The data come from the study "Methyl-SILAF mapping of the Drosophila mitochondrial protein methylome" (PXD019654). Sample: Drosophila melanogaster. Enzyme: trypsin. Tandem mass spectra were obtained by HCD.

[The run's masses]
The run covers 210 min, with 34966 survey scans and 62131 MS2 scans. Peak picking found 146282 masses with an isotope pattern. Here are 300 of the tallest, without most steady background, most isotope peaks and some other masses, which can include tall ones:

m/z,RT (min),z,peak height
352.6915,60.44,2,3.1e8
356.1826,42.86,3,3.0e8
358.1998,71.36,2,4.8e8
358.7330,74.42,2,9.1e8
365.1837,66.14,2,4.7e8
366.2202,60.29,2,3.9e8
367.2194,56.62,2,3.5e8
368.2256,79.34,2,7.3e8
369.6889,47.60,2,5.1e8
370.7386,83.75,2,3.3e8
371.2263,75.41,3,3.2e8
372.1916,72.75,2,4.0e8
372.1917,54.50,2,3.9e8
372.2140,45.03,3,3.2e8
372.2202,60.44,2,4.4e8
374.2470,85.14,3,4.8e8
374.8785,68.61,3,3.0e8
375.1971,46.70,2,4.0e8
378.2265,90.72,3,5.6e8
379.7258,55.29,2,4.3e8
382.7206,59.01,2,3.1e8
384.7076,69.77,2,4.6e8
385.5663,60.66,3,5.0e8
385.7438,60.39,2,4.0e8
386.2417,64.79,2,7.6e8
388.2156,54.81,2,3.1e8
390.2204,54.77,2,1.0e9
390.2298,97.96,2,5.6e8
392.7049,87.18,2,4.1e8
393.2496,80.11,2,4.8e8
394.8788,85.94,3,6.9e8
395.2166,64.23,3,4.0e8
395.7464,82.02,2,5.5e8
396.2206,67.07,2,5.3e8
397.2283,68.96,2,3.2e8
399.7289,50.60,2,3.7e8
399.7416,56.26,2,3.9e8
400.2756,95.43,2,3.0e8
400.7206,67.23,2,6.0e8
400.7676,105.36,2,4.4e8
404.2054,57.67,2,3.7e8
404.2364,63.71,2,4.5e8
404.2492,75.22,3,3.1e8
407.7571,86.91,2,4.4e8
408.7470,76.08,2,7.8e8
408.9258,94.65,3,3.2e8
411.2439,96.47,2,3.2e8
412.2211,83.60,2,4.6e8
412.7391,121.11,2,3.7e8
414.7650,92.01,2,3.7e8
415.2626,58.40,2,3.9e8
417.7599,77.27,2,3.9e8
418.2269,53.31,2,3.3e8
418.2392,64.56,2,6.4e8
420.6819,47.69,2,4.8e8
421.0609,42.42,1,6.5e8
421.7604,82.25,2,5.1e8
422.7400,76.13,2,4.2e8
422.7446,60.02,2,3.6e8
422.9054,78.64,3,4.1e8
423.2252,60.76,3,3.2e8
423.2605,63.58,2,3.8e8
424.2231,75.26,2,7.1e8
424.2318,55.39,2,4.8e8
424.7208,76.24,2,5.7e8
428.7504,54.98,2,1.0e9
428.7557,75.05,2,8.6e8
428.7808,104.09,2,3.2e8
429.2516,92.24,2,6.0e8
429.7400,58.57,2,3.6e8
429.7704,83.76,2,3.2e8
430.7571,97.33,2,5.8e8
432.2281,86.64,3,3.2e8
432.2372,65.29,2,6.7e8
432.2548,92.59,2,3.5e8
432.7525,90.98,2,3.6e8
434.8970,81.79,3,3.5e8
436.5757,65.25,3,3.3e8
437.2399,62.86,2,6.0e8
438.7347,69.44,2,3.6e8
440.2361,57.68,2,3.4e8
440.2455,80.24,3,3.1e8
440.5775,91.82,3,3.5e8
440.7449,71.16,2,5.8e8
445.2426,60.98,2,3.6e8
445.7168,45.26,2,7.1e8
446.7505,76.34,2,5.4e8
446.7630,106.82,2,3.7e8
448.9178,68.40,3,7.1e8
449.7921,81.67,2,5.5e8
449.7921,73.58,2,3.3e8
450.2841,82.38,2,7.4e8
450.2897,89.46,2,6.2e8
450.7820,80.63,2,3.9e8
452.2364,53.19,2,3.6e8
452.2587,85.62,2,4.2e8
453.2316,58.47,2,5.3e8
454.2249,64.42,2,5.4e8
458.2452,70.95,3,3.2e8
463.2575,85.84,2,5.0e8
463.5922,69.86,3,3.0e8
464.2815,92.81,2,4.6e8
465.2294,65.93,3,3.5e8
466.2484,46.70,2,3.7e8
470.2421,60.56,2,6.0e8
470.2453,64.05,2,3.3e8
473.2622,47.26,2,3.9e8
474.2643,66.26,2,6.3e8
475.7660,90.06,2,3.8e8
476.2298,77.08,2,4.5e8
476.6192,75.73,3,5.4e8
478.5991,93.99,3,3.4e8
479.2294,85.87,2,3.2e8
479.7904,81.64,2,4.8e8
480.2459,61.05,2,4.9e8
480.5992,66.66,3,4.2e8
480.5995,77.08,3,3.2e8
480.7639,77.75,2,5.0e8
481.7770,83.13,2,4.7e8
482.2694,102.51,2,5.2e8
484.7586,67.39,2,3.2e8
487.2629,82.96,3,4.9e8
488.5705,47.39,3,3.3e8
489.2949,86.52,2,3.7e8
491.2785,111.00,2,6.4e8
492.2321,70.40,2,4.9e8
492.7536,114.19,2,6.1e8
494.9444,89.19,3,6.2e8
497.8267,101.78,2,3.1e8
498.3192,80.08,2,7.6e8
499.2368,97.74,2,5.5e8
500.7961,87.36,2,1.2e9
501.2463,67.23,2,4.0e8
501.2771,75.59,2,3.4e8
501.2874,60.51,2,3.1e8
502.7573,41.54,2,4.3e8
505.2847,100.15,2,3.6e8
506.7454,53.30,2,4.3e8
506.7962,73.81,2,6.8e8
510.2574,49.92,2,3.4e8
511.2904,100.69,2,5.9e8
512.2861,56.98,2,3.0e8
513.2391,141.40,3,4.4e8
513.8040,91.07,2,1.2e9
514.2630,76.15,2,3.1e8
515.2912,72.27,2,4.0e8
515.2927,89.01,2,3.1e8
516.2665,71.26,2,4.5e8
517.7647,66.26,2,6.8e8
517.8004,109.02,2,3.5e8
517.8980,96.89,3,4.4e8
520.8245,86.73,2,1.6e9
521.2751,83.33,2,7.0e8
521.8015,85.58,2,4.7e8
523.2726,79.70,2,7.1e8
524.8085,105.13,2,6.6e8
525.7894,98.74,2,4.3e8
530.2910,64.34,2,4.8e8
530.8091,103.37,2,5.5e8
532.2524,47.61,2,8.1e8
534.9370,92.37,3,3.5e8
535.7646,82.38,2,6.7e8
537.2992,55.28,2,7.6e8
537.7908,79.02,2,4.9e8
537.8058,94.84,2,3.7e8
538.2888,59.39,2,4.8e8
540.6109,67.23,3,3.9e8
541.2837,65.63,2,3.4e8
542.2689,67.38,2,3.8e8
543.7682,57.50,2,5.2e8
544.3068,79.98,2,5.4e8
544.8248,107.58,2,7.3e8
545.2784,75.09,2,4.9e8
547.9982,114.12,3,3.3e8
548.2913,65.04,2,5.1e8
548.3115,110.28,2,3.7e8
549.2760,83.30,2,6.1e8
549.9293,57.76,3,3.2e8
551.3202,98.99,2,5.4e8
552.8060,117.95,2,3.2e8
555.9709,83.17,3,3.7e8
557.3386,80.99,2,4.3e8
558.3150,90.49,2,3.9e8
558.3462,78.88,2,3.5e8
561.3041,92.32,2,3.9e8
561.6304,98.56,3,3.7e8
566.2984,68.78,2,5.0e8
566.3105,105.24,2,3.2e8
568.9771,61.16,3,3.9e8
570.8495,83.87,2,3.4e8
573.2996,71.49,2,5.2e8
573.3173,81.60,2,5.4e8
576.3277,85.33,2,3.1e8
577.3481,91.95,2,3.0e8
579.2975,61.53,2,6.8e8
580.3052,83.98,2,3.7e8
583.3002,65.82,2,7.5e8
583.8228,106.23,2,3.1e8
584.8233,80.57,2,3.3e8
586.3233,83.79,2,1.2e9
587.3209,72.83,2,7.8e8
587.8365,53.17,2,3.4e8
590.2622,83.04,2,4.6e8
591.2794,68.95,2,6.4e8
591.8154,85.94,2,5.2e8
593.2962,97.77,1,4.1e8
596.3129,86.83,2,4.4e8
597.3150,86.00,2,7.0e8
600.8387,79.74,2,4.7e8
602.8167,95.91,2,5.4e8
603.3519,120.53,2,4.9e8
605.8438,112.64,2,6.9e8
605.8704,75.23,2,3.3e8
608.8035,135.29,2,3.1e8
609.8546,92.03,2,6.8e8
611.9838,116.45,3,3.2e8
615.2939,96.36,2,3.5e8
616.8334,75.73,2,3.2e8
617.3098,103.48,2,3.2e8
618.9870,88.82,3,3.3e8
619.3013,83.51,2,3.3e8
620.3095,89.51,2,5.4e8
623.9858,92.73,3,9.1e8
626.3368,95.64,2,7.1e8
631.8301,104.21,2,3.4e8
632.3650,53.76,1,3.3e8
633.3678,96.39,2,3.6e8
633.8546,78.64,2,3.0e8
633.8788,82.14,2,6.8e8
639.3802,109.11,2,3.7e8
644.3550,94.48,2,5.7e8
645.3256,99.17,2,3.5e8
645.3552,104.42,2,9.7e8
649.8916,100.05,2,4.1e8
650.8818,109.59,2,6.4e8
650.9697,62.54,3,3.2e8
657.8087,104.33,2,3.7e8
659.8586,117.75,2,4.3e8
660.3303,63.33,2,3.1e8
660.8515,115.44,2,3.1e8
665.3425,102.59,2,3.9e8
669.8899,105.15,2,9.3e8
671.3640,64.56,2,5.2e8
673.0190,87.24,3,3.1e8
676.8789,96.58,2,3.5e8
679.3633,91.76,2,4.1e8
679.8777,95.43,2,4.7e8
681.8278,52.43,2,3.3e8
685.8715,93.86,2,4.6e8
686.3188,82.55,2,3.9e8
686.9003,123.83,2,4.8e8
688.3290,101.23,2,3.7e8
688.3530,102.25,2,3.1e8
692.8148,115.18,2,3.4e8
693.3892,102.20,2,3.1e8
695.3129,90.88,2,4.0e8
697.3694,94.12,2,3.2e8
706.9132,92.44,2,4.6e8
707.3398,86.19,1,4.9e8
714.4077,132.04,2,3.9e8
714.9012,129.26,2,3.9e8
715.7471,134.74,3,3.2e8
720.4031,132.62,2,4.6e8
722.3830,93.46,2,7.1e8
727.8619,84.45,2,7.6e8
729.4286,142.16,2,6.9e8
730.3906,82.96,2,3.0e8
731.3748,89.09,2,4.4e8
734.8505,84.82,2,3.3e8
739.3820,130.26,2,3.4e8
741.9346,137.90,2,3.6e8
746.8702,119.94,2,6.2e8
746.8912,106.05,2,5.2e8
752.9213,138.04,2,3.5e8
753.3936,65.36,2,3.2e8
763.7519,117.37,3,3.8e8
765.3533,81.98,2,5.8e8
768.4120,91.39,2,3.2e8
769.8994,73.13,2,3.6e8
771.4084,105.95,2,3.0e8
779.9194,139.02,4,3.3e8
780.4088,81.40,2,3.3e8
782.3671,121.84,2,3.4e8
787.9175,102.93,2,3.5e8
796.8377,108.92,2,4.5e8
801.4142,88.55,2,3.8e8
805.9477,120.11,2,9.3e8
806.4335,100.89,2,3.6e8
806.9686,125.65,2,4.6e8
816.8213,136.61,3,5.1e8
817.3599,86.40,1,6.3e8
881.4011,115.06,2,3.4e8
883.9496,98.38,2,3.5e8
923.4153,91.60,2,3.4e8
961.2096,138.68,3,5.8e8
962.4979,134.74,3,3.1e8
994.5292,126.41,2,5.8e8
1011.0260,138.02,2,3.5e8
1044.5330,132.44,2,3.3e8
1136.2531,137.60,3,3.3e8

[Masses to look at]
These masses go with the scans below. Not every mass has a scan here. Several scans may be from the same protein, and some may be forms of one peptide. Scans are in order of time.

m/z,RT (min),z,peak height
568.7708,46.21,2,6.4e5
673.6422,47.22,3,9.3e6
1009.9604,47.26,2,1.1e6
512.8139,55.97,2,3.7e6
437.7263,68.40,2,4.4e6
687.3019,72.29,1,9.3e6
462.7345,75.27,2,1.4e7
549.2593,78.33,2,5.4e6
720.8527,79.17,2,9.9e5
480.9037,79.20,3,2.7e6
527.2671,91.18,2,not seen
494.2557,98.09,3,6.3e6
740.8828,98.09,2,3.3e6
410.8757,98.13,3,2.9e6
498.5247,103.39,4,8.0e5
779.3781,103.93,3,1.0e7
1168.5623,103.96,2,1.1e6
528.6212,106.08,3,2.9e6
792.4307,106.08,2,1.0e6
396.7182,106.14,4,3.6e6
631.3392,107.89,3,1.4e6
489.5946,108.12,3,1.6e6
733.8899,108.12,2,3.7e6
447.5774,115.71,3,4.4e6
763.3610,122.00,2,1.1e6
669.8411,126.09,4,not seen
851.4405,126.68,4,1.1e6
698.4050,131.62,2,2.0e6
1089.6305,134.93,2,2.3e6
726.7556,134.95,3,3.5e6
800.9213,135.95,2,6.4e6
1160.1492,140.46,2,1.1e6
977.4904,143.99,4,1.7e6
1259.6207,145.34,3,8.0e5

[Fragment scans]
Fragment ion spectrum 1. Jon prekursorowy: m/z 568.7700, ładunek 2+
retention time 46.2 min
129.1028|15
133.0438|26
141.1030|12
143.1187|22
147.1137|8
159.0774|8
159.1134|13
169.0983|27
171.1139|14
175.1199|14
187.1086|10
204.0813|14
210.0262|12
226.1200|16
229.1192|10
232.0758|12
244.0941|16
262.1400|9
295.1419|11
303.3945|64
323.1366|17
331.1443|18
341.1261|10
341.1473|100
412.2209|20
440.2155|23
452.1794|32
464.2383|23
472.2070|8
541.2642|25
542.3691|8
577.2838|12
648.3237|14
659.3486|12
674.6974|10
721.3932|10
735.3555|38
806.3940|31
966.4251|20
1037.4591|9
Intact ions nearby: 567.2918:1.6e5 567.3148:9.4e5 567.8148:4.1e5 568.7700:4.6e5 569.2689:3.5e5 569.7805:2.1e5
Peptide candidates:
1. VAC[+57.0215]ASATDVDK [0.99]
Protein: 10-formyltetrahydrofolate dehydrogenase (CG8665, Q6NNU7)
Interpreted peaks: 147.1137 -> y1, 262.1400 -> y2, 577.2838 -> y5, 648.3237 -> y6, 735.3555 -> y7, 806.3940 -> y8, 966.4251 -> y9, 1037.4591 -> y10, 171.1139 -> b2, 331.1443 -> b3, 129.1028 -> y1-H2O, 143.1187 -> a2, 133.0438 -> imm. C(cam)

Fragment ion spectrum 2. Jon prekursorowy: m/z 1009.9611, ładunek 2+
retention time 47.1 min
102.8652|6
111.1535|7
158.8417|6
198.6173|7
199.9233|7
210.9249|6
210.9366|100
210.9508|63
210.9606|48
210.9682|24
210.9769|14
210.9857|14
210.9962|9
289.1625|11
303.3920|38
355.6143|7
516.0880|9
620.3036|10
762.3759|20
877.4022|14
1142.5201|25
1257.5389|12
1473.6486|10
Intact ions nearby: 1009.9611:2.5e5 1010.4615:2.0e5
Peptide candidates:
1. ATSSSLDSQHQDAATTEGGR [0.90]
Protein: Complex I assembly factor Egm, mitochondrial (Egm, Q5U117)
Interpreted peaks: 289.1625 -> y3, 620.3036 -> y6, 762.3759 -> y8, 877.4022 -> b9, 1142.5201 -> b11, 1257.5389 -> b12

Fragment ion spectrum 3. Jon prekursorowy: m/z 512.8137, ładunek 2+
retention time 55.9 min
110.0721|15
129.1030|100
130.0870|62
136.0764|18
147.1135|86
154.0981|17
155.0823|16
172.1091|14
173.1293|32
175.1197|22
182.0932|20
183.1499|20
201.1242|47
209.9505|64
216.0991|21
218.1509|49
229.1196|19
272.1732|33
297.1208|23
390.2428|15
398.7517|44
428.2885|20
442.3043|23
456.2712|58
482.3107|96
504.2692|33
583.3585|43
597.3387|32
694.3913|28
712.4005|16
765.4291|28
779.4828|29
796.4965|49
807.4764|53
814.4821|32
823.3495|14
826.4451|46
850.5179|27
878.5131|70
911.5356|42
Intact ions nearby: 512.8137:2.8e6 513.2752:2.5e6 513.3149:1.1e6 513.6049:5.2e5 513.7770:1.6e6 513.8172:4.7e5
Peptide candidates:
1. LPTREPLAK [0.99]
Protein: Complex I assembly factor Egm, mitochondrial (Egm, Q5U117)
Interpreted peaks: 147.1135 -> y1, 218.1509 -> y2, 428.2885 -> y4, 814.4821 -> y7, 911.5356 -> y8, 456.2712 -> y8^2+, 597.3387 -> b5, 694.3913 -> b6, 807.4764 -> b7, 878.5131 -> b8, 129.1030 -> y1-H2O, 130.0870 -> y1-NH3, 201.1242 -> y2-NH3, 183.1499 -> a2, 779.4828 -> a7, 850.5179 -> a8

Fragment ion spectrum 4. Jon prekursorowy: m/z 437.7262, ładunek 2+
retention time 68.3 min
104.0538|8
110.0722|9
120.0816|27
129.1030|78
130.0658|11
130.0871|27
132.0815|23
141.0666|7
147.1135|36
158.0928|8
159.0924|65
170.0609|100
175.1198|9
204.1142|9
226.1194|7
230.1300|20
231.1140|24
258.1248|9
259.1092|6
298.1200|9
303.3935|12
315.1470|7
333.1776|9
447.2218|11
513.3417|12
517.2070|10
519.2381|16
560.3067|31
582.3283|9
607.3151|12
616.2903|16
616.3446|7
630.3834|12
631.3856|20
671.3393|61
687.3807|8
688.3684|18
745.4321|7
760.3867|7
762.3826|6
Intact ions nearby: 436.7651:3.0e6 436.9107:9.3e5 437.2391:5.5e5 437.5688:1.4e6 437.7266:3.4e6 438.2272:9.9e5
Peptide candidates:
1. WQLNGEK [0.99]
Protein: Complex I assembly factor Egm, mitochondrial (Egm, Q5U117)
Interpreted peaks: 147.1135 -> y1, 333.1776 -> y3, 447.2218 -> y4, 560.3067 -> y5, 688.3684 -> y6, 315.1470 -> b2, 129.1030 -> y1-H2O, 130.0871 -> y1-NH3, 671.3393 -> y6-NH3, 298.1200 -> b2-NH3, 159.0924 -> imm. W

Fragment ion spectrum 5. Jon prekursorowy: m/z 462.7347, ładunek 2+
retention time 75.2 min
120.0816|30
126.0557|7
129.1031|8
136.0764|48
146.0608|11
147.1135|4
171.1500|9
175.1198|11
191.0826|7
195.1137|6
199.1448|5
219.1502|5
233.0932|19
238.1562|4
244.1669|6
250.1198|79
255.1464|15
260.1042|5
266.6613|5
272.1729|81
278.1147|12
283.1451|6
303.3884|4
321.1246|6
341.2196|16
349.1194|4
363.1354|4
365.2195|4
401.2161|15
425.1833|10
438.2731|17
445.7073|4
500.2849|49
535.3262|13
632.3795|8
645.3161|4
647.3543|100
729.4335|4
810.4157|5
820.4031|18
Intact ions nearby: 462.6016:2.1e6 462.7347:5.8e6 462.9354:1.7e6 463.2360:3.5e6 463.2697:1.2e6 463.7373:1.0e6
Peptide candidates:
1. NYFVEPR [0.99]
Protein: Complex I assembly factor Egm, mitochondrial (Egm, Q5U117)
Interpreted peaks: 175.1198 -> y1, 272.1729 -> y2, 401.2161 -> y3, 500.2849 -> y4, 647.3543 -> y5, 810.4157 -> y6, 278.1147 -> b2, 425.1833 -> b3, 255.1464 -> y2-NH3, 260.1042 -> b2-H2O, 250.1198 -> a2, 120.0816 -> imm. F, 136.0764 -> imm. Y
Likely co-fragmented peptide: VVYTPPPPPPPPK (3+, m/z 462.60): 147.1135 -> y1, 199.1448 -> b2, 244.1669 -> y2, 341.2196 -> y3, 438.2731 -> y4, 535.3262 -> y5, 632.3795 -> y6, 729.4335 -> y7

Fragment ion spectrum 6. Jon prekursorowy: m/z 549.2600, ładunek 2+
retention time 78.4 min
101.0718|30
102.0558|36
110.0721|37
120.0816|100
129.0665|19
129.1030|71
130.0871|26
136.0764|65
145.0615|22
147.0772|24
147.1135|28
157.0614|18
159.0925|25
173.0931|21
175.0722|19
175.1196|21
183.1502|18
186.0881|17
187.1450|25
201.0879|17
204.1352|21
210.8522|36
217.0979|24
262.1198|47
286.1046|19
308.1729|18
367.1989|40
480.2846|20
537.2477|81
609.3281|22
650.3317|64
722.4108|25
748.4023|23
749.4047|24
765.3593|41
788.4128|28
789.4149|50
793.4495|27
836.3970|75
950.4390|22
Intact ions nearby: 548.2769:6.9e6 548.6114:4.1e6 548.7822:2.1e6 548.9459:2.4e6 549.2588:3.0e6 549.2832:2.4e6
Peptide candidates:
1. FNADIGSSMR [0.99]
Protein: Cytochrome c oxidase assembly protein COX11, mitochondrial (Cox11, Q9VMQ6)
Interpreted peaks: 175.1196 -> y1, 537.2477 -> y5, 650.3317 -> y6, 765.3593 -> y7, 836.3970 -> y8, 950.4390 -> y9, 262.1198 -> b2, 120.0816 -> imm. F
Likely co-fragmented peptide: SSEALEIYGK (2+, m/z 548.78): 147.1135 -> y1, 175.0722 -> b2, 204.1352 -> y2, 367.1989 -> y3, 480.2846 -> y4, 609.3281 -> y5, 722.4108 -> y6, 793.4495 -> y7

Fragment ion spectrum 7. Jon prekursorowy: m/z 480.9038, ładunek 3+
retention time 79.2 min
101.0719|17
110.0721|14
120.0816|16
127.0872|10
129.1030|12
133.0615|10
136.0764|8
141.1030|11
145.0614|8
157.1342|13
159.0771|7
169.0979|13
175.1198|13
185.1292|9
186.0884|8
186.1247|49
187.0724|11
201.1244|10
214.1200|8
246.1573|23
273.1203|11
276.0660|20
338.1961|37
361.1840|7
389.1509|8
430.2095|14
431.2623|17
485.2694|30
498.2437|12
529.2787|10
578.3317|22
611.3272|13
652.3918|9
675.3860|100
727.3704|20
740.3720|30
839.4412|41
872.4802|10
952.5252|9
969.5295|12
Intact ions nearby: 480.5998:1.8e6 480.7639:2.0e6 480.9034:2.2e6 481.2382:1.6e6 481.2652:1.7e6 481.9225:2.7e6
Peptide candidates:
1. NVDC[+57.0215]IVEIHDAR [0.99]
Protein: Mitochondrial ribosome-associated GTPase 1 (CG17141, Q9VCU5)
Interpreted peaks: 175.1198 -> y1, 246.1573 -> y2, 361.1840 -> y3, 498.2437 -> y4, 611.3272 -> y5, 740.3720 -> y6, 839.4412 -> y7, 952.5252 -> y8, 214.1200 -> b2, 186.1247 -> a2, 389.1509 -> int(DC[+57.0215]I), 110.0721 -> imm. H

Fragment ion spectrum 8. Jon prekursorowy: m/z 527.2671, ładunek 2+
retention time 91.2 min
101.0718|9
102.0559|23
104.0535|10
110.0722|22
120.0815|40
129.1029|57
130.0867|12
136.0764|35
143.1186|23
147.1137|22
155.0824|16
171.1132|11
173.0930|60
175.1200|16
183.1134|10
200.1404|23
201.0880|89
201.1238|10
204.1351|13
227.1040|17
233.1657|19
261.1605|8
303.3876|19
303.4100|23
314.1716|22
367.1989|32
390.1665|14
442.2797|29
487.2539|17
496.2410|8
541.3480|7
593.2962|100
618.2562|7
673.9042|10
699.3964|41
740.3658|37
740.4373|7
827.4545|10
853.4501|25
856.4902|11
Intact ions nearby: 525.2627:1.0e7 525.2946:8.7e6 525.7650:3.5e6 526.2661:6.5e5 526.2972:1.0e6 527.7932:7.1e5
Peptide candidates:
1. AELFPEYGK [0.99]
Protein: Complex I assembly factor Egm, mitochondrial (Egm, Q5U117)
Interpreted peaks: 147.1137 -> y1, 204.1351 -> y2, 367.1989 -> y3, 496.2410 -> y4, 593.2962 -> y5, 740.3658 -> y6, 853.4501 -> y7, 201.0880 -> b2, 314.1716 -> b3, 129.1029 -> y1-H2O, 130.0867 -> y1-NH3, 173.0930 -> a2, 227.1040 -> int(PE), 233.1657 -> int(LF-CO), 261.1605 -> int(LF), 390.1665 -> int(PEY), 487.2539 -> int(ELFP), 102.0559 -> imm. E, 120.0815 -> imm. F, 136.0764 -> imm. Y

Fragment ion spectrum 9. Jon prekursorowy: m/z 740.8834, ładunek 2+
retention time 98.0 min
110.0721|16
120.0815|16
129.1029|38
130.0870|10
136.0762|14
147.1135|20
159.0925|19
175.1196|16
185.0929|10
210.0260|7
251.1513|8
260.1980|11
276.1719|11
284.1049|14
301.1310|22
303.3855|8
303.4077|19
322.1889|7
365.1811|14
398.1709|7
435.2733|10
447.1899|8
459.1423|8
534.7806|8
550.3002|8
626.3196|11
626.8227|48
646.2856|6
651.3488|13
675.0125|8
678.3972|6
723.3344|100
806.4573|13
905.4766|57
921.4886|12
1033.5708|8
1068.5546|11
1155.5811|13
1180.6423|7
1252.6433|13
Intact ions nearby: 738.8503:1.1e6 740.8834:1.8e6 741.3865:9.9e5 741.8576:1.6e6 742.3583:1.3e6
Peptide candidates:
1. WNFKPQQYEIK [0.95]
Protein: Cytochrome c oxidase assembly protein COX11, mitochondrial (Cox11, Q9VMQ6)
Interpreted peaks: 147.1135 -> y1, 260.1980 -> y2, 905.4766 -> y7, 1033.5708 -> y8, 1180.6423 -> y9, 301.1310 -> b2, 129.1029 -> y1-H2O, 130.0870 -> y1-NH3, 284.1049 -> b2-NH3, 646.2856 -> int(PQQYE), 120.0815 -> imm. F, 136.0762 -> imm. Y, 159.0925 -> imm. W
Likely co-fragmented peptide: IDPSFDQKDFLR (2+, m/z 740.88): 175.1196 -> y1, 435.2733 -> y3, 550.3002 -> y4, 678.3972 -> y5, 806.4573 -> y6, 921.4886 -> y7, 1068.5546 -> y8, 1155.5811 -> y9, 1252.6433 -> y10

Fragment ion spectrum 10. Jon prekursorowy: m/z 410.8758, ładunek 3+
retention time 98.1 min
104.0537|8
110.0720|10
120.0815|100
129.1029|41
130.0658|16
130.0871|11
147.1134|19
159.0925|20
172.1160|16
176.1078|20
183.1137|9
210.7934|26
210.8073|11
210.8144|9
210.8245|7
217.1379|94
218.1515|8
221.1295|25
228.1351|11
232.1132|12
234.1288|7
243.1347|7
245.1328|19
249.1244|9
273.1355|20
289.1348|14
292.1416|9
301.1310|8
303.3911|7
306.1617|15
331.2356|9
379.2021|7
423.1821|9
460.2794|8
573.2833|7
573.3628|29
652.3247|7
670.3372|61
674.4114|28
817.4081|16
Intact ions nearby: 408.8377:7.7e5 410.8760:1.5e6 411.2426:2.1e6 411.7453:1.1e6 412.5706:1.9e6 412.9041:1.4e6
Peptide candidates:
1. INWFPGHMTK [0.99]
Protein: Mitochondrial ribosome-associated GTPase 1 (CG17141, Q9VCU5)
Interpreted peaks: 147.1134 -> y1, 379.2021 -> y3, 573.2833 -> y5, 670.3372 -> y6, 817.4081 -> y7, 228.1351 -> b2, 129.1029 -> y1-H2O, 130.0871 -> y1-NH3, 652.3247 -> y6-H2O, 292.1416 -> int(PGH), 423.1821 -> int(PGHM), 104.0537 -> imm. M, 110.0720 -> imm. H, 120.0815 -> imm. F, 159.0925 -> imm. W

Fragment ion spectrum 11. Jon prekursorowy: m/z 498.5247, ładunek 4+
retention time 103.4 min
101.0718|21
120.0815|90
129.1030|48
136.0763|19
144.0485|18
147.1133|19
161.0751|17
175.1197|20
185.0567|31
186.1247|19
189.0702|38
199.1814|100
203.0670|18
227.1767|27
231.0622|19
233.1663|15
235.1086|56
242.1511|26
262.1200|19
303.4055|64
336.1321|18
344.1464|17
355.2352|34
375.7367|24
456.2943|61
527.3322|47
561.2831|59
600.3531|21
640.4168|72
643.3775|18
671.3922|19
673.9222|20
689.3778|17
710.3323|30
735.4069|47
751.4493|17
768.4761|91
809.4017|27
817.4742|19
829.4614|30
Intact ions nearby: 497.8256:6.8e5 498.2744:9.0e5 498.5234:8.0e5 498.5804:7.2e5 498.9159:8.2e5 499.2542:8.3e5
Peptide candidates: unknown
A peptide near this m/z would explain some peaks: LIQLAPALR (2+, m/z 497.83): 175.1197 -> y1, 227.1767 -> b2, 355.2352 -> b3, 456.2943 -> y4, 527.3322 -> y5, 640.4168 -> y6, 768.4761 -> y7

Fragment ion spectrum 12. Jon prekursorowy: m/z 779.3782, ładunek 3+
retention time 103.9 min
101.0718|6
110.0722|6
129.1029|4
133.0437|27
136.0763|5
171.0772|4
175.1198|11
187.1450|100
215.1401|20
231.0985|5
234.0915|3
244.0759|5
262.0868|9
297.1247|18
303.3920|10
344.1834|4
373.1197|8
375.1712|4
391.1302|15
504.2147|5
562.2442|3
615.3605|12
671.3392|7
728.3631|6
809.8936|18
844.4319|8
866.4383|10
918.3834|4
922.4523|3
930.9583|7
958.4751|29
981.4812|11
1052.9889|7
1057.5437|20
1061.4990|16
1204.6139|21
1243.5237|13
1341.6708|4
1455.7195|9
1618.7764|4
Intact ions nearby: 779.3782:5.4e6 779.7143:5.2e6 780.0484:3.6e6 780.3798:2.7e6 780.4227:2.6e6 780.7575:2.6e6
Peptide candidates:
1. TLC[+57.0215]TEIYGGHFVNNDNNLVR [0.99]
Protein: Complex I assembly factor Egm, mitochondrial (Egm, Q5U117)
Interpreted peaks: 175.1198 -> y1, 615.3605 -> y5, 844.4319 -> y7, 958.4751 -> y8, 1057.5437 -> y9, 1204.6139 -> y10, 1341.6708 -> y11, 671.3392 -> y11^2+, 1455.7195 -> y13, 728.3631 -> y13^2+, 1618.7764 -> y14, 809.8936 -> y14^2+, 866.4383 -> y15^2+, 930.9583 -> y16^2+, 981.4812 -> y17^2+, 1061.4990 -> y18^2+, 215.1401 -> b2, 375.1712 -> b3, 922.4523 -> y16-NH3^2+, 1052.9889 -> y18-NH3^2+, 187.1450 -> a2, 231.0985 -> int(TE), 234.0915 -> int(C[+57.0215]T-CO), 244.0759 -> int(C[+57.0215]T-H2O), 262.0868 -> int(C[+57.0215]T), 344.1834 -> int(TEI), 373.1197 -> int(C[+57.0215]TE-H2O), 391.1302 -> int(C[+57.0215]TE), 504.2147 -> int(LC[+57.0215]TE), 110.0722 -> imm. H, 133.0437 -> imm. C(cam), 136.0763 -> imm. Y

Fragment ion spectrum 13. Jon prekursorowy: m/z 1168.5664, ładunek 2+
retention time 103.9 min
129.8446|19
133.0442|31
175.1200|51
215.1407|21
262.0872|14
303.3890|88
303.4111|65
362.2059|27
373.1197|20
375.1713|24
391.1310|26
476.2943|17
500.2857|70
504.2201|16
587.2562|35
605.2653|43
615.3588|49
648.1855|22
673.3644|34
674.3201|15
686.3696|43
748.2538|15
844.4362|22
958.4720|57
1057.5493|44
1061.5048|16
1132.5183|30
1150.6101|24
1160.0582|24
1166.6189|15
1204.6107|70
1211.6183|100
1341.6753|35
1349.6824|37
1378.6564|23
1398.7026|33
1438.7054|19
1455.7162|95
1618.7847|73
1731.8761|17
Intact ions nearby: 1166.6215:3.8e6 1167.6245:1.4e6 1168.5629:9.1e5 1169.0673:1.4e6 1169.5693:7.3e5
Same neutral mass as scan 12, at another charge and at about the same time. Recurring here: scan 12's y7, y8, y9, y10, y11, y13, y14 and y18^2+.
Peptide candidates:
1. TLC[+57.0215]TEIYGGHFVNNDNNLVR [0.99]
Protein: Complex I assembly factor Egm, mitochondrial (Egm, Q5U117)
Interpreted peaks: 175.1200 -> y1, 615.3588 -> y5, 844.4362 -> y7, 958.4720 -> y8, 1057.5493 -> y9, 1204.6107 -> y10, 1341.6753 -> y11, 1398.7026 -> y12, 1455.7162 -> y13, 1618.7847 -> y14, 1731.8761 -> y15, 1061.5048 -> y18^2+, 215.1407 -> b2, 375.1713 -> b3, 605.2653 -> b5, 1132.5183 -> b10, 1378.6564 -> b12, 1438.7054 -> y13-NH3, 587.2562 -> b5-H2O, 1160.0582 -> parent-NH3^2+, 262.0872 -> int(C[+57.0215]T), 373.1197 -> int(C[+57.0215]TE-H2O), 391.1310 -> int(C[+57.0215]TE), 504.2201 -> int(LC[+57.0215]TE), 133.0442 -> imm. C(cam)

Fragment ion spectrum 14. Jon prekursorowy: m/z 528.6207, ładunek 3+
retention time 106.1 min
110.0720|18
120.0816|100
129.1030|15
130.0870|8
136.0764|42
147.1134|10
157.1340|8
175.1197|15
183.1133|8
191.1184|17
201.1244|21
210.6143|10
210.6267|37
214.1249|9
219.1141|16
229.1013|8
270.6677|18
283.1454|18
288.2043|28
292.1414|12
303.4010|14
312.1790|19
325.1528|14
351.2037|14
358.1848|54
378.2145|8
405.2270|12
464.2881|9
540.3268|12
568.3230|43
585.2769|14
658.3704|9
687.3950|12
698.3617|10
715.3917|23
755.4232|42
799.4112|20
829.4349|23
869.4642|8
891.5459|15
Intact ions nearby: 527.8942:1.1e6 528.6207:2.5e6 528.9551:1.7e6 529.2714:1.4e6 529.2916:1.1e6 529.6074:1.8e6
Peptide candidates:
1. SRNPLFNPGHIFGK [0.99]
Protein: Complex I assembly factor Egm, mitochondrial (Egm, Q5U117)
Interpreted peaks: 147.1134 -> y1, 351.2037 -> y3, 464.2881 -> y4, 658.3704 -> y6, 755.4232 -> y7, 378.2145 -> y7^2+, 869.4642 -> y8, 358.1848 -> b3, 568.3230 -> b5, 715.3917 -> b6, 829.4349 -> b7, 129.1030 -> y1-H2O, 130.0870 -> y1-NH3, 698.3617 -> b6-NH3, 540.3268 -> a5, 687.3950 -> a6, 292.1414 -> int(PGH), 405.2270 -> int(PGHI), 110.0720 -> imm. H, 120.0816 -> imm. F

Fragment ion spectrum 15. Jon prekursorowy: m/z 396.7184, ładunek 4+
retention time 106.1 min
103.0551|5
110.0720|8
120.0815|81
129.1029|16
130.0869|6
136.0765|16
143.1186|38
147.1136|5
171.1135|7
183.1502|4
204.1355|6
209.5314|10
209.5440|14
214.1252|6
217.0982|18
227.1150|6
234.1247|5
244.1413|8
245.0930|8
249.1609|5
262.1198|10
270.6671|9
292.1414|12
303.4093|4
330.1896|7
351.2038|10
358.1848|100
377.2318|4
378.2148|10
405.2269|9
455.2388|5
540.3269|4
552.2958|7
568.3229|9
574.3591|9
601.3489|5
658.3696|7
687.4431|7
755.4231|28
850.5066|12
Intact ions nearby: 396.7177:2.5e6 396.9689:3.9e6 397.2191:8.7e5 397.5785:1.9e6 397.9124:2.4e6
The same neutral mass as scan 14, in a different charge state and at about the same time. Recurring here: scan 14's b3, b5, y1, y3, y6, y7 and y7^2+.
Peptide candidates:
1. SRNPLFNPGHIFGK [0.99]
Protein: Complex I assembly factor Egm, mitochondrial (Egm, Q5U117)
Interpreted peaks: 147.1136 -> y1, 204.1355 -> y2, 351.2038 -> y3, 601.3489 -> y5, 658.3696 -> y6, 755.4231 -> y7, 378.2148 -> y7^2+, 244.1413 -> b2, 358.1848 -> b3, 455.2388 -> b4, 568.3229 -> b5, 129.1029 -> y1-H2O, 130.0869 -> y1-NH3, 227.1150 -> b2-NH3, 330.1896 -> a3, 540.3269 -> a5, 234.1247 -> int(FN-CO), 262.1198 -> int(FN), 292.1414 -> int(PGH), 405.2269 -> int(PGHI), 552.2958 -> int(PGHIF), 110.0720 -> imm. H, 120.0815 -> imm. F

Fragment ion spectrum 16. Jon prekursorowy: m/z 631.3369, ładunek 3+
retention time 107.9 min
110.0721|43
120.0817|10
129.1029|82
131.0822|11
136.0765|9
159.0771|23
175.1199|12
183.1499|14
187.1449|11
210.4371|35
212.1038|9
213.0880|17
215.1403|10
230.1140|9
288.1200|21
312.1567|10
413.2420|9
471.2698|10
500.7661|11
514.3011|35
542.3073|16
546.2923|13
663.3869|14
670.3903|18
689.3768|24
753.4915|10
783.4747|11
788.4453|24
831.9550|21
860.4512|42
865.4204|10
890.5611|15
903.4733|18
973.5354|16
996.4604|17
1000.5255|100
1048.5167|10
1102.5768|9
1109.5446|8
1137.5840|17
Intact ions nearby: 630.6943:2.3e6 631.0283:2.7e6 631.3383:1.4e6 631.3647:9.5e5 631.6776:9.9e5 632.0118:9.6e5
Peptide candidates:
1. TQAAEHNLMIIGVPNVGK [0.90]
Protein: Mitochondrial ribosome-associated GTPase 1 (CG17141, Q9VCU5)
Interpreted peaks: 514.3011 -> y5, 670.3903 -> y7, 783.4747 -> y8, 831.9550 -> y16^2+, 230.1140 -> b2, 865.4204 -> b8, 996.4604 -> b9, 1109.5446 -> b10, 129.1029 -> y1-H2O, 212.1038 -> b2-H2O, 213.0880 -> b2-NH3, 110.0721 -> imm. H

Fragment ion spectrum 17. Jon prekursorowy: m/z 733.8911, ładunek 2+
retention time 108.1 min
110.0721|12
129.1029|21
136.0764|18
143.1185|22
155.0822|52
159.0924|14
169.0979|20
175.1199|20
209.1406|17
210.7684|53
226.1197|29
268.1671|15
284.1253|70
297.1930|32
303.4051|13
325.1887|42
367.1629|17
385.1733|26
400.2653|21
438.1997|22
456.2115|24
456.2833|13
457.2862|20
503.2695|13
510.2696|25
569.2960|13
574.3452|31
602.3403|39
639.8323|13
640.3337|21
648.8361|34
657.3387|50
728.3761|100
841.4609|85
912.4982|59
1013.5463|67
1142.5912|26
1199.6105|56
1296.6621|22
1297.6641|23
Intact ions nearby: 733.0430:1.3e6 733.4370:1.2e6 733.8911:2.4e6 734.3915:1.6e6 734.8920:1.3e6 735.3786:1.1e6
Peptide candidates:
1. VAPGETALAFYTAR [0.99]
Protein: Cytochrome c oxidase assembly protein COX11, mitochondrial (Cox11, Q9VMQ6)
Interpreted peaks: 175.1199 -> y1, 510.2696 -> y4, 657.3387 -> y5, 728.3761 -> y6, 841.4609 -> y7, 912.4982 -> y8, 1013.5463 -> y9, 1142.5912 -> y10, 1199.6105 -> y11, 1296.6621 -> y12, 648.8361 -> y12^2+, 268.1671 -> b3, 325.1887 -> b4, 639.8323 -> y12-H2O^2+, 143.1185 -> a2, 297.1930 -> a4, 155.0822 -> int(PG), 169.0979 -> int(AP), 226.1197 -> int(APG), 284.1253 -> int(PGE), 385.1733 -> int(PGET), 456.2115 -> int(PGETA), 569.2960 -> int(PGETAL), 136.0764 -> imm. Y, 1297.6641 -> y12 M+1

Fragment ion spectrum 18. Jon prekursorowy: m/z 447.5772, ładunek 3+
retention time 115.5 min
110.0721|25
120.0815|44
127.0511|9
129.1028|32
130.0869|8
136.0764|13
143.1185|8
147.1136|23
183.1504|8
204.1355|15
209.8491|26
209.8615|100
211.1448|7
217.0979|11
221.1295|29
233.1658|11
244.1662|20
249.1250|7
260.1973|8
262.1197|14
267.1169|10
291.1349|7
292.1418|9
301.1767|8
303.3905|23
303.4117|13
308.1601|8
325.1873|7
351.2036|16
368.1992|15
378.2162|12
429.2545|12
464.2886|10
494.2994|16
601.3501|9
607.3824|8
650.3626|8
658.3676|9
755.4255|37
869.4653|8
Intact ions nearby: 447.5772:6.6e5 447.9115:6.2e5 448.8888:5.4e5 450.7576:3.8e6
Compared with scan 14, the neutral mass is about 243.13 Da lighter. Shared peaks include that scan's y1, y3, y4, y6, y7, y7^2+ and y8. Shifted by that mass: scan 14's b5 to 325.1873 (b3 here).
Peptide candidates:
1. NPLFNPGHIFGK [0.99]
Protein: Complex I assembly factor Egm, mitochondrial (Egm, Q5U117)
Interpreted peaks: 147.1136 -> y1, 204.1355 -> y2, 351.2036 -> y3, 464.2886 -> y4, 601.3501 -> y5, 301.1767 -> y5^2+, 658.3676 -> y6, 755.4255 -> y7, 378.2162 -> y7^2+, 869.4653 -> y8, 325.1873 -> b3, 129.1028 -> y1-H2O, 130.0869 -> y1-NH3, 308.1601 -> b3-NH3, 292.1418 -> int(PGH), 110.0721 -> imm. H, 120.0815 -> imm. F

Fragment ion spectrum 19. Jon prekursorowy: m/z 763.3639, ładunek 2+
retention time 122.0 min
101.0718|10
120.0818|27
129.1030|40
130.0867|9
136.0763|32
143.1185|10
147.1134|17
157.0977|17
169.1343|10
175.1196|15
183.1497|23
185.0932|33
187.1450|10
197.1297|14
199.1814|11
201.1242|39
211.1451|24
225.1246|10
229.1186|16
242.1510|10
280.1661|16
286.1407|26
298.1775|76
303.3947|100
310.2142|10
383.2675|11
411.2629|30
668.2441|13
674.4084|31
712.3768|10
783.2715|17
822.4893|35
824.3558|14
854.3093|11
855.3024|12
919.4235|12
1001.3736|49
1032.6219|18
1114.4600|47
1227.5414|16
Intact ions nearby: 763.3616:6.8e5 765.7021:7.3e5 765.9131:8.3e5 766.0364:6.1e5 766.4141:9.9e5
Peptide candidates:
1. SPLIIFADC[+57.0215]DMDK isolated at M+1 [0.99]
Protein: 10-formyltetrahydrofolate dehydrogenase (CG8665, Q6NNU7)
Interpreted peaks: 147.1134 -> y1, 668.2441 -> y5, 783.2715 -> y6, 854.3093 -> y7, 1001.3736 -> y8, 1114.4600 -> y9, 1227.5414 -> y10, 185.0932 -> b2, 298.1775 -> b3, 411.2629 -> b4, 129.1030 -> y1-H2O, 130.0867 -> y1-NH3, 280.1661 -> b3-H2O, 157.0977 -> a2, 383.2675 -> a4, 183.1497 -> int(PL-CO), 211.1451 -> int(PL), 120.0818 -> imm. F

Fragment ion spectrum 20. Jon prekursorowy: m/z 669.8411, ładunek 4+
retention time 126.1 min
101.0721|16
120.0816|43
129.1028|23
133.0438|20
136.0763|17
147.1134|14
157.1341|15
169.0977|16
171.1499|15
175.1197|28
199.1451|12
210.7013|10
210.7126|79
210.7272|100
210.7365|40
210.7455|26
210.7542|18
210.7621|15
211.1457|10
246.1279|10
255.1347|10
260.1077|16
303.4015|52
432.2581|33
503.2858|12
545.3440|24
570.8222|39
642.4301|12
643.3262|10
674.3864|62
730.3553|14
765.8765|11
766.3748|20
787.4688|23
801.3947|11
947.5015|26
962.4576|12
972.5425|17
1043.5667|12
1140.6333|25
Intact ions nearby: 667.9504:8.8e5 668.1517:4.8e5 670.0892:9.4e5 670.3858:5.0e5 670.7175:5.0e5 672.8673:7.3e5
Peptide candidates:
1. MQLSEHVHPSLEAAAQC[+57.0215]IELSVAR [0.90]
Protein: Complex I assembly factor Egm, mitochondrial (Egm, Q5U117)
Interpreted peaks: 175.1197 -> y1, 432.2581 -> y4, 545.3440 -> y5, 674.3864 -> y6, 787.4688 -> y7, 947.5015 -> y8, 260.1077 -> b2, 962.4576 -> b8, 730.3553 -> b13^2+, 765.8765 -> b14^2+, 801.3947 -> b15^2+, 101.0721 -> imm. Q, 133.0438 -> imm. C(cam), 766.3748 -> b14^2+ M+1

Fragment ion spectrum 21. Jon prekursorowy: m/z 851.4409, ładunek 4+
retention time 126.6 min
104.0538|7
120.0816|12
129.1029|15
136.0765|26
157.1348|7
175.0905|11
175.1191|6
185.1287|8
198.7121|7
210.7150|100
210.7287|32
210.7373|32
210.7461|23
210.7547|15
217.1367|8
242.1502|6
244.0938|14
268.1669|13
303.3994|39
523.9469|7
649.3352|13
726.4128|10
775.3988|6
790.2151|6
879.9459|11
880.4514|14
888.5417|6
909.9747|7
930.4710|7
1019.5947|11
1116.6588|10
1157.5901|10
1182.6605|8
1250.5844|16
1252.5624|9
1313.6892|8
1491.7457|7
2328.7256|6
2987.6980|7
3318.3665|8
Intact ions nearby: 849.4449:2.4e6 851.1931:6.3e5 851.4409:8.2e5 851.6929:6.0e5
Peptide candidates:
1. IKIQENPPVYMIDTPGILQPSIKDDEMGMK isolated at M+2 [0.90]
Protein: Mitochondrial ribosome-associated GTPase 1 (CG17141, Q9VCU5)
Interpreted peaks: 1250.5844 -> y11, 879.9459 -> y16^2+, 930.4710 -> y17^2+, 726.4128 -> b6, 1019.5947 -> b9, 1182.6605 -> b10, 1313.6892 -> b11, 129.1029 -> y1-H2O, 104.0538 -> imm. M, 136.0765 -> imm. Y, 880.4514 -> y16^2+ M+1

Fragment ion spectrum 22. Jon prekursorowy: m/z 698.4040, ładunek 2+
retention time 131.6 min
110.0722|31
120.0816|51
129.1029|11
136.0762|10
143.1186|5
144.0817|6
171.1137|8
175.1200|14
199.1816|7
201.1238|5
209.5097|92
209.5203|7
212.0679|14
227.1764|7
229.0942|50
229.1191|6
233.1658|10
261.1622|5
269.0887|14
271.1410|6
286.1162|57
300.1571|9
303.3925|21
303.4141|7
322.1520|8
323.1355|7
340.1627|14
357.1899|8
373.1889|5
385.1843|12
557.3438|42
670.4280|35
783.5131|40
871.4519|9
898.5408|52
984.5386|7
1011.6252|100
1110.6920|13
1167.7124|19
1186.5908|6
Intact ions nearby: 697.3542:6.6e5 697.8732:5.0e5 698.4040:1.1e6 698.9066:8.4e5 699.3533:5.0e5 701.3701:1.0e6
Peptide candidates:
1. NNGVLDILPLATR [0.99]
Protein: Mitochondrial ribosome-associated GTPase 1 (CG17141, Q9VCU5)
Interpreted peaks: 175.1200 -> y1, 557.3438 -> y5, 670.4280 -> y6, 783.5131 -> y7, 898.5408 -> y8, 1011.6252 -> y9, 1110.6920 -> y10, 1167.7124 -> y11, 229.0942 -> b2, 286.1162 -> b3, 385.1843 -> b4, 212.0679 -> b2-NH3, 269.0887 -> b3-NH3, 357.1899 -> a4, 199.1816 -> int(IL-CO), 201.1238 -> int(LD-CO), 227.1764 -> int(IL), 229.1191 -> int(LD), 271.1410 -> int(NGV)

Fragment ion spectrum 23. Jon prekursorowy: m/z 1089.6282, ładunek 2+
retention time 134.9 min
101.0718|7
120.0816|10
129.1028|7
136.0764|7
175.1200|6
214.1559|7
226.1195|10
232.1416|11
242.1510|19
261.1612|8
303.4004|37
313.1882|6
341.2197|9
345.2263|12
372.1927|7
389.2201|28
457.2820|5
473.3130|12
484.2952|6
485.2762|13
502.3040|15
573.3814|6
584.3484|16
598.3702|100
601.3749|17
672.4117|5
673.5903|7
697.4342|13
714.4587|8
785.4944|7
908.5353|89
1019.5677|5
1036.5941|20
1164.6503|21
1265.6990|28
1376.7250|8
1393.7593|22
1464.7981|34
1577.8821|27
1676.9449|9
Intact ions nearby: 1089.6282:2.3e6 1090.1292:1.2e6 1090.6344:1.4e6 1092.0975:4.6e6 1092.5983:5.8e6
Peptide candidates:
1. QLFLVLAQTQQPNVPGVLGR [0.99]
Protein: Complex I assembly factor Egm, mitochondrial (Egm, Q5U117)
Interpreted peaks: 175.1200 -> y1, 232.1416 -> y2, 345.2263 -> y3, 598.3702 -> y6, 697.4342 -> y7, 908.5353 -> y9, 1036.5941 -> y10, 1164.6503 -> y11, 1265.6990 -> y12, 1393.7593 -> y13, 1464.7981 -> y14, 1577.8821 -> y15, 1676.9449 -> y16, 242.1510 -> b2, 389.2201 -> b3, 502.3040 -> b4, 601.3749 -> b5, 714.4587 -> b6, 785.4944 -> b7, 1019.5677 -> y10-NH3, 1376.7250 -> y13-NH3, 372.1927 -> b3-NH3, 484.2952 -> b4-H2O, 485.2762 -> b4-NH3, 584.3484 -> b5-NH3, 101.0718 -> a1, 214.1559 -> a2, 573.3814 -> a5, 226.1195 -> int(QP), 261.1612 -> int(LF), 313.1882 -> int(LAQ), 473.3130 -> int(LFLV), 120.0816 -> imm. F

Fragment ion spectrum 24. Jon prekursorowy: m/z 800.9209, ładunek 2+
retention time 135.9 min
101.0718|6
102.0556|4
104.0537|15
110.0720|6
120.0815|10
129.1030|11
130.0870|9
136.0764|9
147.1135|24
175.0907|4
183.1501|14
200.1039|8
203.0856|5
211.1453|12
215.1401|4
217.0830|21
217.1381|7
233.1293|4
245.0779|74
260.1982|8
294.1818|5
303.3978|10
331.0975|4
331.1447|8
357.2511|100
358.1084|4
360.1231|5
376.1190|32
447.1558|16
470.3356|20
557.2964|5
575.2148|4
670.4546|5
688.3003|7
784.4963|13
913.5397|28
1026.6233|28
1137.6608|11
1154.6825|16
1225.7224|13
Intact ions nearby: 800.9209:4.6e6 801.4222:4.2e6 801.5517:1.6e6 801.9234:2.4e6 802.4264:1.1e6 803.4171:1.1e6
Peptide candidates:
1. DEMAQLENSLLPLK [0.99]
Protein: Complex I assembly factor Egm, mitochondrial (Egm, Q5U117)
Interpreted peaks: 147.1135 -> y1, 260.1982 -> y2, 357.2511 -> y3, 470.3356 -> y4, 670.4546 -> y6, 784.4963 -> y7, 913.5397 -> y8, 1026.6233 -> y9, 1154.6825 -> y10, 1225.7224 -> y11, 245.0779 -> b2, 376.1190 -> b3, 447.1558 -> b4, 575.2148 -> b5, 688.3003 -> b6, 129.1030 -> y1-H2O, 130.0870 -> y1-NH3, 1137.6608 -> y10-NH3, 358.1084 -> b3-H2O, 217.0830 -> a2, 175.0907 -> int(MA-CO), 183.1501 -> int(LP-CO), 200.1039 -> int(AQ), 203.0856 -> int(MA), 211.1453 -> int(LP), 331.1447 -> int(MAQ), 101.0718 -> imm. Q, 102.0556 -> imm. E, 104.0537 -> imm. M

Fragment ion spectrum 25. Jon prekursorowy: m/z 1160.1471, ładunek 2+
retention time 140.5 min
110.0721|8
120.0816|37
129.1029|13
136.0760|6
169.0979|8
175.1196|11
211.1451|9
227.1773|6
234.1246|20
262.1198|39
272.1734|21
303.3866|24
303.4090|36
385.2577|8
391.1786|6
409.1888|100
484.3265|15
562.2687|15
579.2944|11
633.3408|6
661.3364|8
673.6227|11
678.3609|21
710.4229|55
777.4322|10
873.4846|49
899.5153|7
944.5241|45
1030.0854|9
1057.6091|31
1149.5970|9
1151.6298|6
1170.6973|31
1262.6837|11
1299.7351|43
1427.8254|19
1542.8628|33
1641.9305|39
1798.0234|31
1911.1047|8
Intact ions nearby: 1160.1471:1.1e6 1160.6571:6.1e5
Peptide candidates:
1. NFFIGVVDKELLAYPEVIPR [0.99]
Protein: Complex I assembly factor Egm, mitochondrial (Egm, Q5U117)
Interpreted peaks: 175.1196 -> y1, 272.1734 -> y2, 385.2577 -> y3, 484.3265 -> y4, 710.4229 -> y6, 873.4846 -> y7, 944.5241 -> y8, 1057.6091 -> y9, 1170.6973 -> y10, 1299.7351 -> y11, 1427.8254 -> y12, 1542.8628 -> y13, 1641.9305 -> y14, 1798.0234 -> y16, 899.5153 -> y16^2+, 1911.1047 -> y17, 262.1198 -> b2, 409.1888 -> b3, 579.2944 -> b5, 678.3609 -> b6, 777.4322 -> b7, 1149.5970 -> b10, 1262.6837 -> b11, 391.1786 -> b3-H2O, 562.2687 -> b5-NH3, 661.3364 -> b6-NH3, 234.1246 -> a2, 1151.6298 -> parent-NH3^2+, 211.1451 -> int(IP), 227.1773 -> int(LL), 120.0816 -> imm. F, 136.0760 -> imm. Y

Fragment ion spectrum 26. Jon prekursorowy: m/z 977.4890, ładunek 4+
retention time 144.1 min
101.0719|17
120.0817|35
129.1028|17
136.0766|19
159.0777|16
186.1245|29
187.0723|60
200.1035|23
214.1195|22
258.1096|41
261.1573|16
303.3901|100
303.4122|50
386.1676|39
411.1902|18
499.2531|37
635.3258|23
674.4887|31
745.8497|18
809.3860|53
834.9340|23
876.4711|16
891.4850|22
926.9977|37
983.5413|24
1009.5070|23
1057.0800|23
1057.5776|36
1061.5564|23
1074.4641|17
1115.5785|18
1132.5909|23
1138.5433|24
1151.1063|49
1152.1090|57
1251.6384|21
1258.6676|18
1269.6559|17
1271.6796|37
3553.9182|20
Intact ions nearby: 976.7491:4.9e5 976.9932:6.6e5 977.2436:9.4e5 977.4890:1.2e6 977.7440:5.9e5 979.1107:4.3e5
Peptide candidates:
1. DAAQLC[+57.0215]TQGESLDTLGMFIALTGLQHAGQAMNTGVRK isolated at M+3 [0.85]
Protein: Complex I assembly factor Egm, mitochondrial (Egm, Q5U117)
Interpreted peaks: 876.4711 -> y8, 1061.5564 -> y10, 1132.5909 -> y11, 1269.6559 -> y12, 635.3258 -> y12^2+, 834.9340 -> y16^2+, 891.4850 -> y17^2+, 926.9977 -> y18^2+, 983.5413 -> y19^2+, 1057.0800 -> y20^2+, 1151.1063 -> y22^2+, 187.0723 -> b2, 258.1096 -> b3, 386.1676 -> b4, 499.2531 -> b5, 1074.4641 -> b10, 129.1028 -> y1-H2O, 1115.5785 -> y11-NH3, 1251.6384 -> y12-H2O, 159.0777 -> a2, 200.1035 -> int(AQ), 101.0719 -> imm. Q, 120.0817 -> imm. F, 1057.5776 -> y20^2+ M+1

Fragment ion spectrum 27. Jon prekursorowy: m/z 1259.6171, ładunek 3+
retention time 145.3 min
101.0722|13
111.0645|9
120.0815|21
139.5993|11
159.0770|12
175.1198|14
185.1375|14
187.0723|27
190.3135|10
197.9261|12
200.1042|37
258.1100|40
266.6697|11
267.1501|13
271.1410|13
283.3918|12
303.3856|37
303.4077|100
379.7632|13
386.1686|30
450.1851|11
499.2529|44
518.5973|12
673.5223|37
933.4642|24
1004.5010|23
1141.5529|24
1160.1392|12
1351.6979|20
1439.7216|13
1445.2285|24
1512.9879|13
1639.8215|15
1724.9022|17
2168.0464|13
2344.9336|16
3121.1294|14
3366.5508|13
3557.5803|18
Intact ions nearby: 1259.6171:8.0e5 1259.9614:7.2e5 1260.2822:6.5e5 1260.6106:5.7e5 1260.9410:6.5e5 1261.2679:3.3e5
Peptide candidates:
1. DAAQLC[+57.0215]TQGESLDTLGMFIALTGLQHAGQAMNTGVR isolated at M+1 [0.85]
Protein: Complex I assembly factor Egm, mitochondrial (Egm, Q5U117)
Interpreted peaks: 175.1198 -> y1, 933.4642 -> y9, 1004.5010 -> y10, 1141.5529 -> y11, 1439.7216 -> y14, 1724.9022 -> y17, 1351.6979 -> y26^2+, 187.0723 -> b2, 258.1100 -> b3, 386.1686 -> b4, 499.2529 -> b5, 159.0770 -> a2, 271.1410 -> int(AAQ), 101.0722 -> imm. Q, 120.0815 -> imm. F

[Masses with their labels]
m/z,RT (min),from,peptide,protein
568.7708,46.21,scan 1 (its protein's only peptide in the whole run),VAC[+57.0215]ASATDVDK,10-formyltetrahydrofolate dehydrogenase (Q6NNU7) (rests on one peptide)
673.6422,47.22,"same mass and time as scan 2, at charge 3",ATSSSLDSQHQDAATTEGGR,Egm
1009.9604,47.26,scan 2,ATSSSLDSQHQDAATTEGGR,Egm
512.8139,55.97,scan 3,LPTREPLAK,Egm
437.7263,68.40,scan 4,WQLNGEK,Egm
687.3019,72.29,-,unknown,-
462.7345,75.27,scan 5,NYFVEPR,Egm
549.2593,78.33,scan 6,FNADIGSSMR,Cox11
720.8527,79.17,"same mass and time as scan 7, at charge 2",NVDC[+57.0215]IVEIHDAR,CG17141
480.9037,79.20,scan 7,NVDC[+57.0215]IVEIHDAR,CG17141
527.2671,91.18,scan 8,AELFPEYGK,Egm
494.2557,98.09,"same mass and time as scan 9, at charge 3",WNFKPQQYEIK,Cox11
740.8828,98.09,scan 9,WNFKPQQYEIK,Cox11
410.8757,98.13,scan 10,INWFPGHMTK,CG17141
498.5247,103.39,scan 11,unknown,-
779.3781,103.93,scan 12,TLC[+57.0215]TEIYGGHFVNNDNNLVR,Egm
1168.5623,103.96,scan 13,TLC[+57.0215]TEIYGGHFVNNDNNLVR,Egm
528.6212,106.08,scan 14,SRNPLFNPGHIFGK,Egm
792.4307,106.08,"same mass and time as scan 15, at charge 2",SRNPLFNPGHIFGK,Egm
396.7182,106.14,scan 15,SRNPLFNPGHIFGK,Egm
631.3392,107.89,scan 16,TQAAEHNLMIIGVPNVGK,CG17141
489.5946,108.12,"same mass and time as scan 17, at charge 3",VAPGETALAFYTAR,Cox11
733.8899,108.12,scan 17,VAPGETALAFYTAR,Cox11
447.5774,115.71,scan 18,NPLFNPGHIFGK,Egm
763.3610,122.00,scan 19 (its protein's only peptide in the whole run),SPLIIFADC[+57.0215]DMDK isolated at M+1,10-formyltetrahydrofolate dehydrogenase (Q6NNU7) (rests on one peptide)
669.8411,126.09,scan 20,MQLSEHVHPSLEAAAQC[+57.0215]IELSVAR,Egm
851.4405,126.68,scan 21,IKIQENPPVYMIDTPGILQPSIKDDEMGMK isolated at M+2,CG17141
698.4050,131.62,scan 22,NNGVLDILPLATR,CG17141
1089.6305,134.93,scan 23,QLFLVLAQTQQPNVPGVLGR,Egm
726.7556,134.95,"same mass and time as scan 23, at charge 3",QLFLVLAQTQQPNVPGVLGR,Egm
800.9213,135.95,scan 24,DEMAQLENSLLPLK,Egm
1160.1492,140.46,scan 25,NFFIGVVDKELLAYPEVIPR,Egm
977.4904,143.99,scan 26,DAAQLC[+57.0215]TQGESLDTLGMFIALTGLQHAGQAMNTGVRK isolated at M+3,Egm
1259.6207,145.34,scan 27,DAAQLC[+57.0215]TQGESLDTLGMFIALTGLQHAGQAMNTGVR isolated at M+1,Egm

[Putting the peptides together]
- Scans 1 and 19: 2 peptides of 10-formyltetrahydrofolate dehydrogenase (CG8665, Q6NNU7). These scans cover residues 464-474 and 688-700 of its 913 residues.
- Scans 2, 3, 4, 5, 8, 12, 13, 14, 15, 18, 20, 23, 24, 25, 26 and 27: 14 peptides of Complex I assembly factor Egm, mitochondrial (Egm, Q5U117). These scans cover residues 30-49, 63-112, 215-230, 241-260, 438-488, 502-525 and 599-618 of its 639 residues.
- Scans 6, 9 and 17: 3 peptides of Cytochrome c oxidase assembly protein COX11, mitochondrial (Cox11, Q9VMQ6). These scans cover residues 112-146 of its 241 residues.
- Scans 7, 10, 16, 21 and 22: 5 peptides of Mitochondrial ribosome-associated GTPase 1 (CG17141, Q9VCU5). These scans cover residues 20-29, 40-51, 115-127, 138-155 and 189-218 of its 323 residues.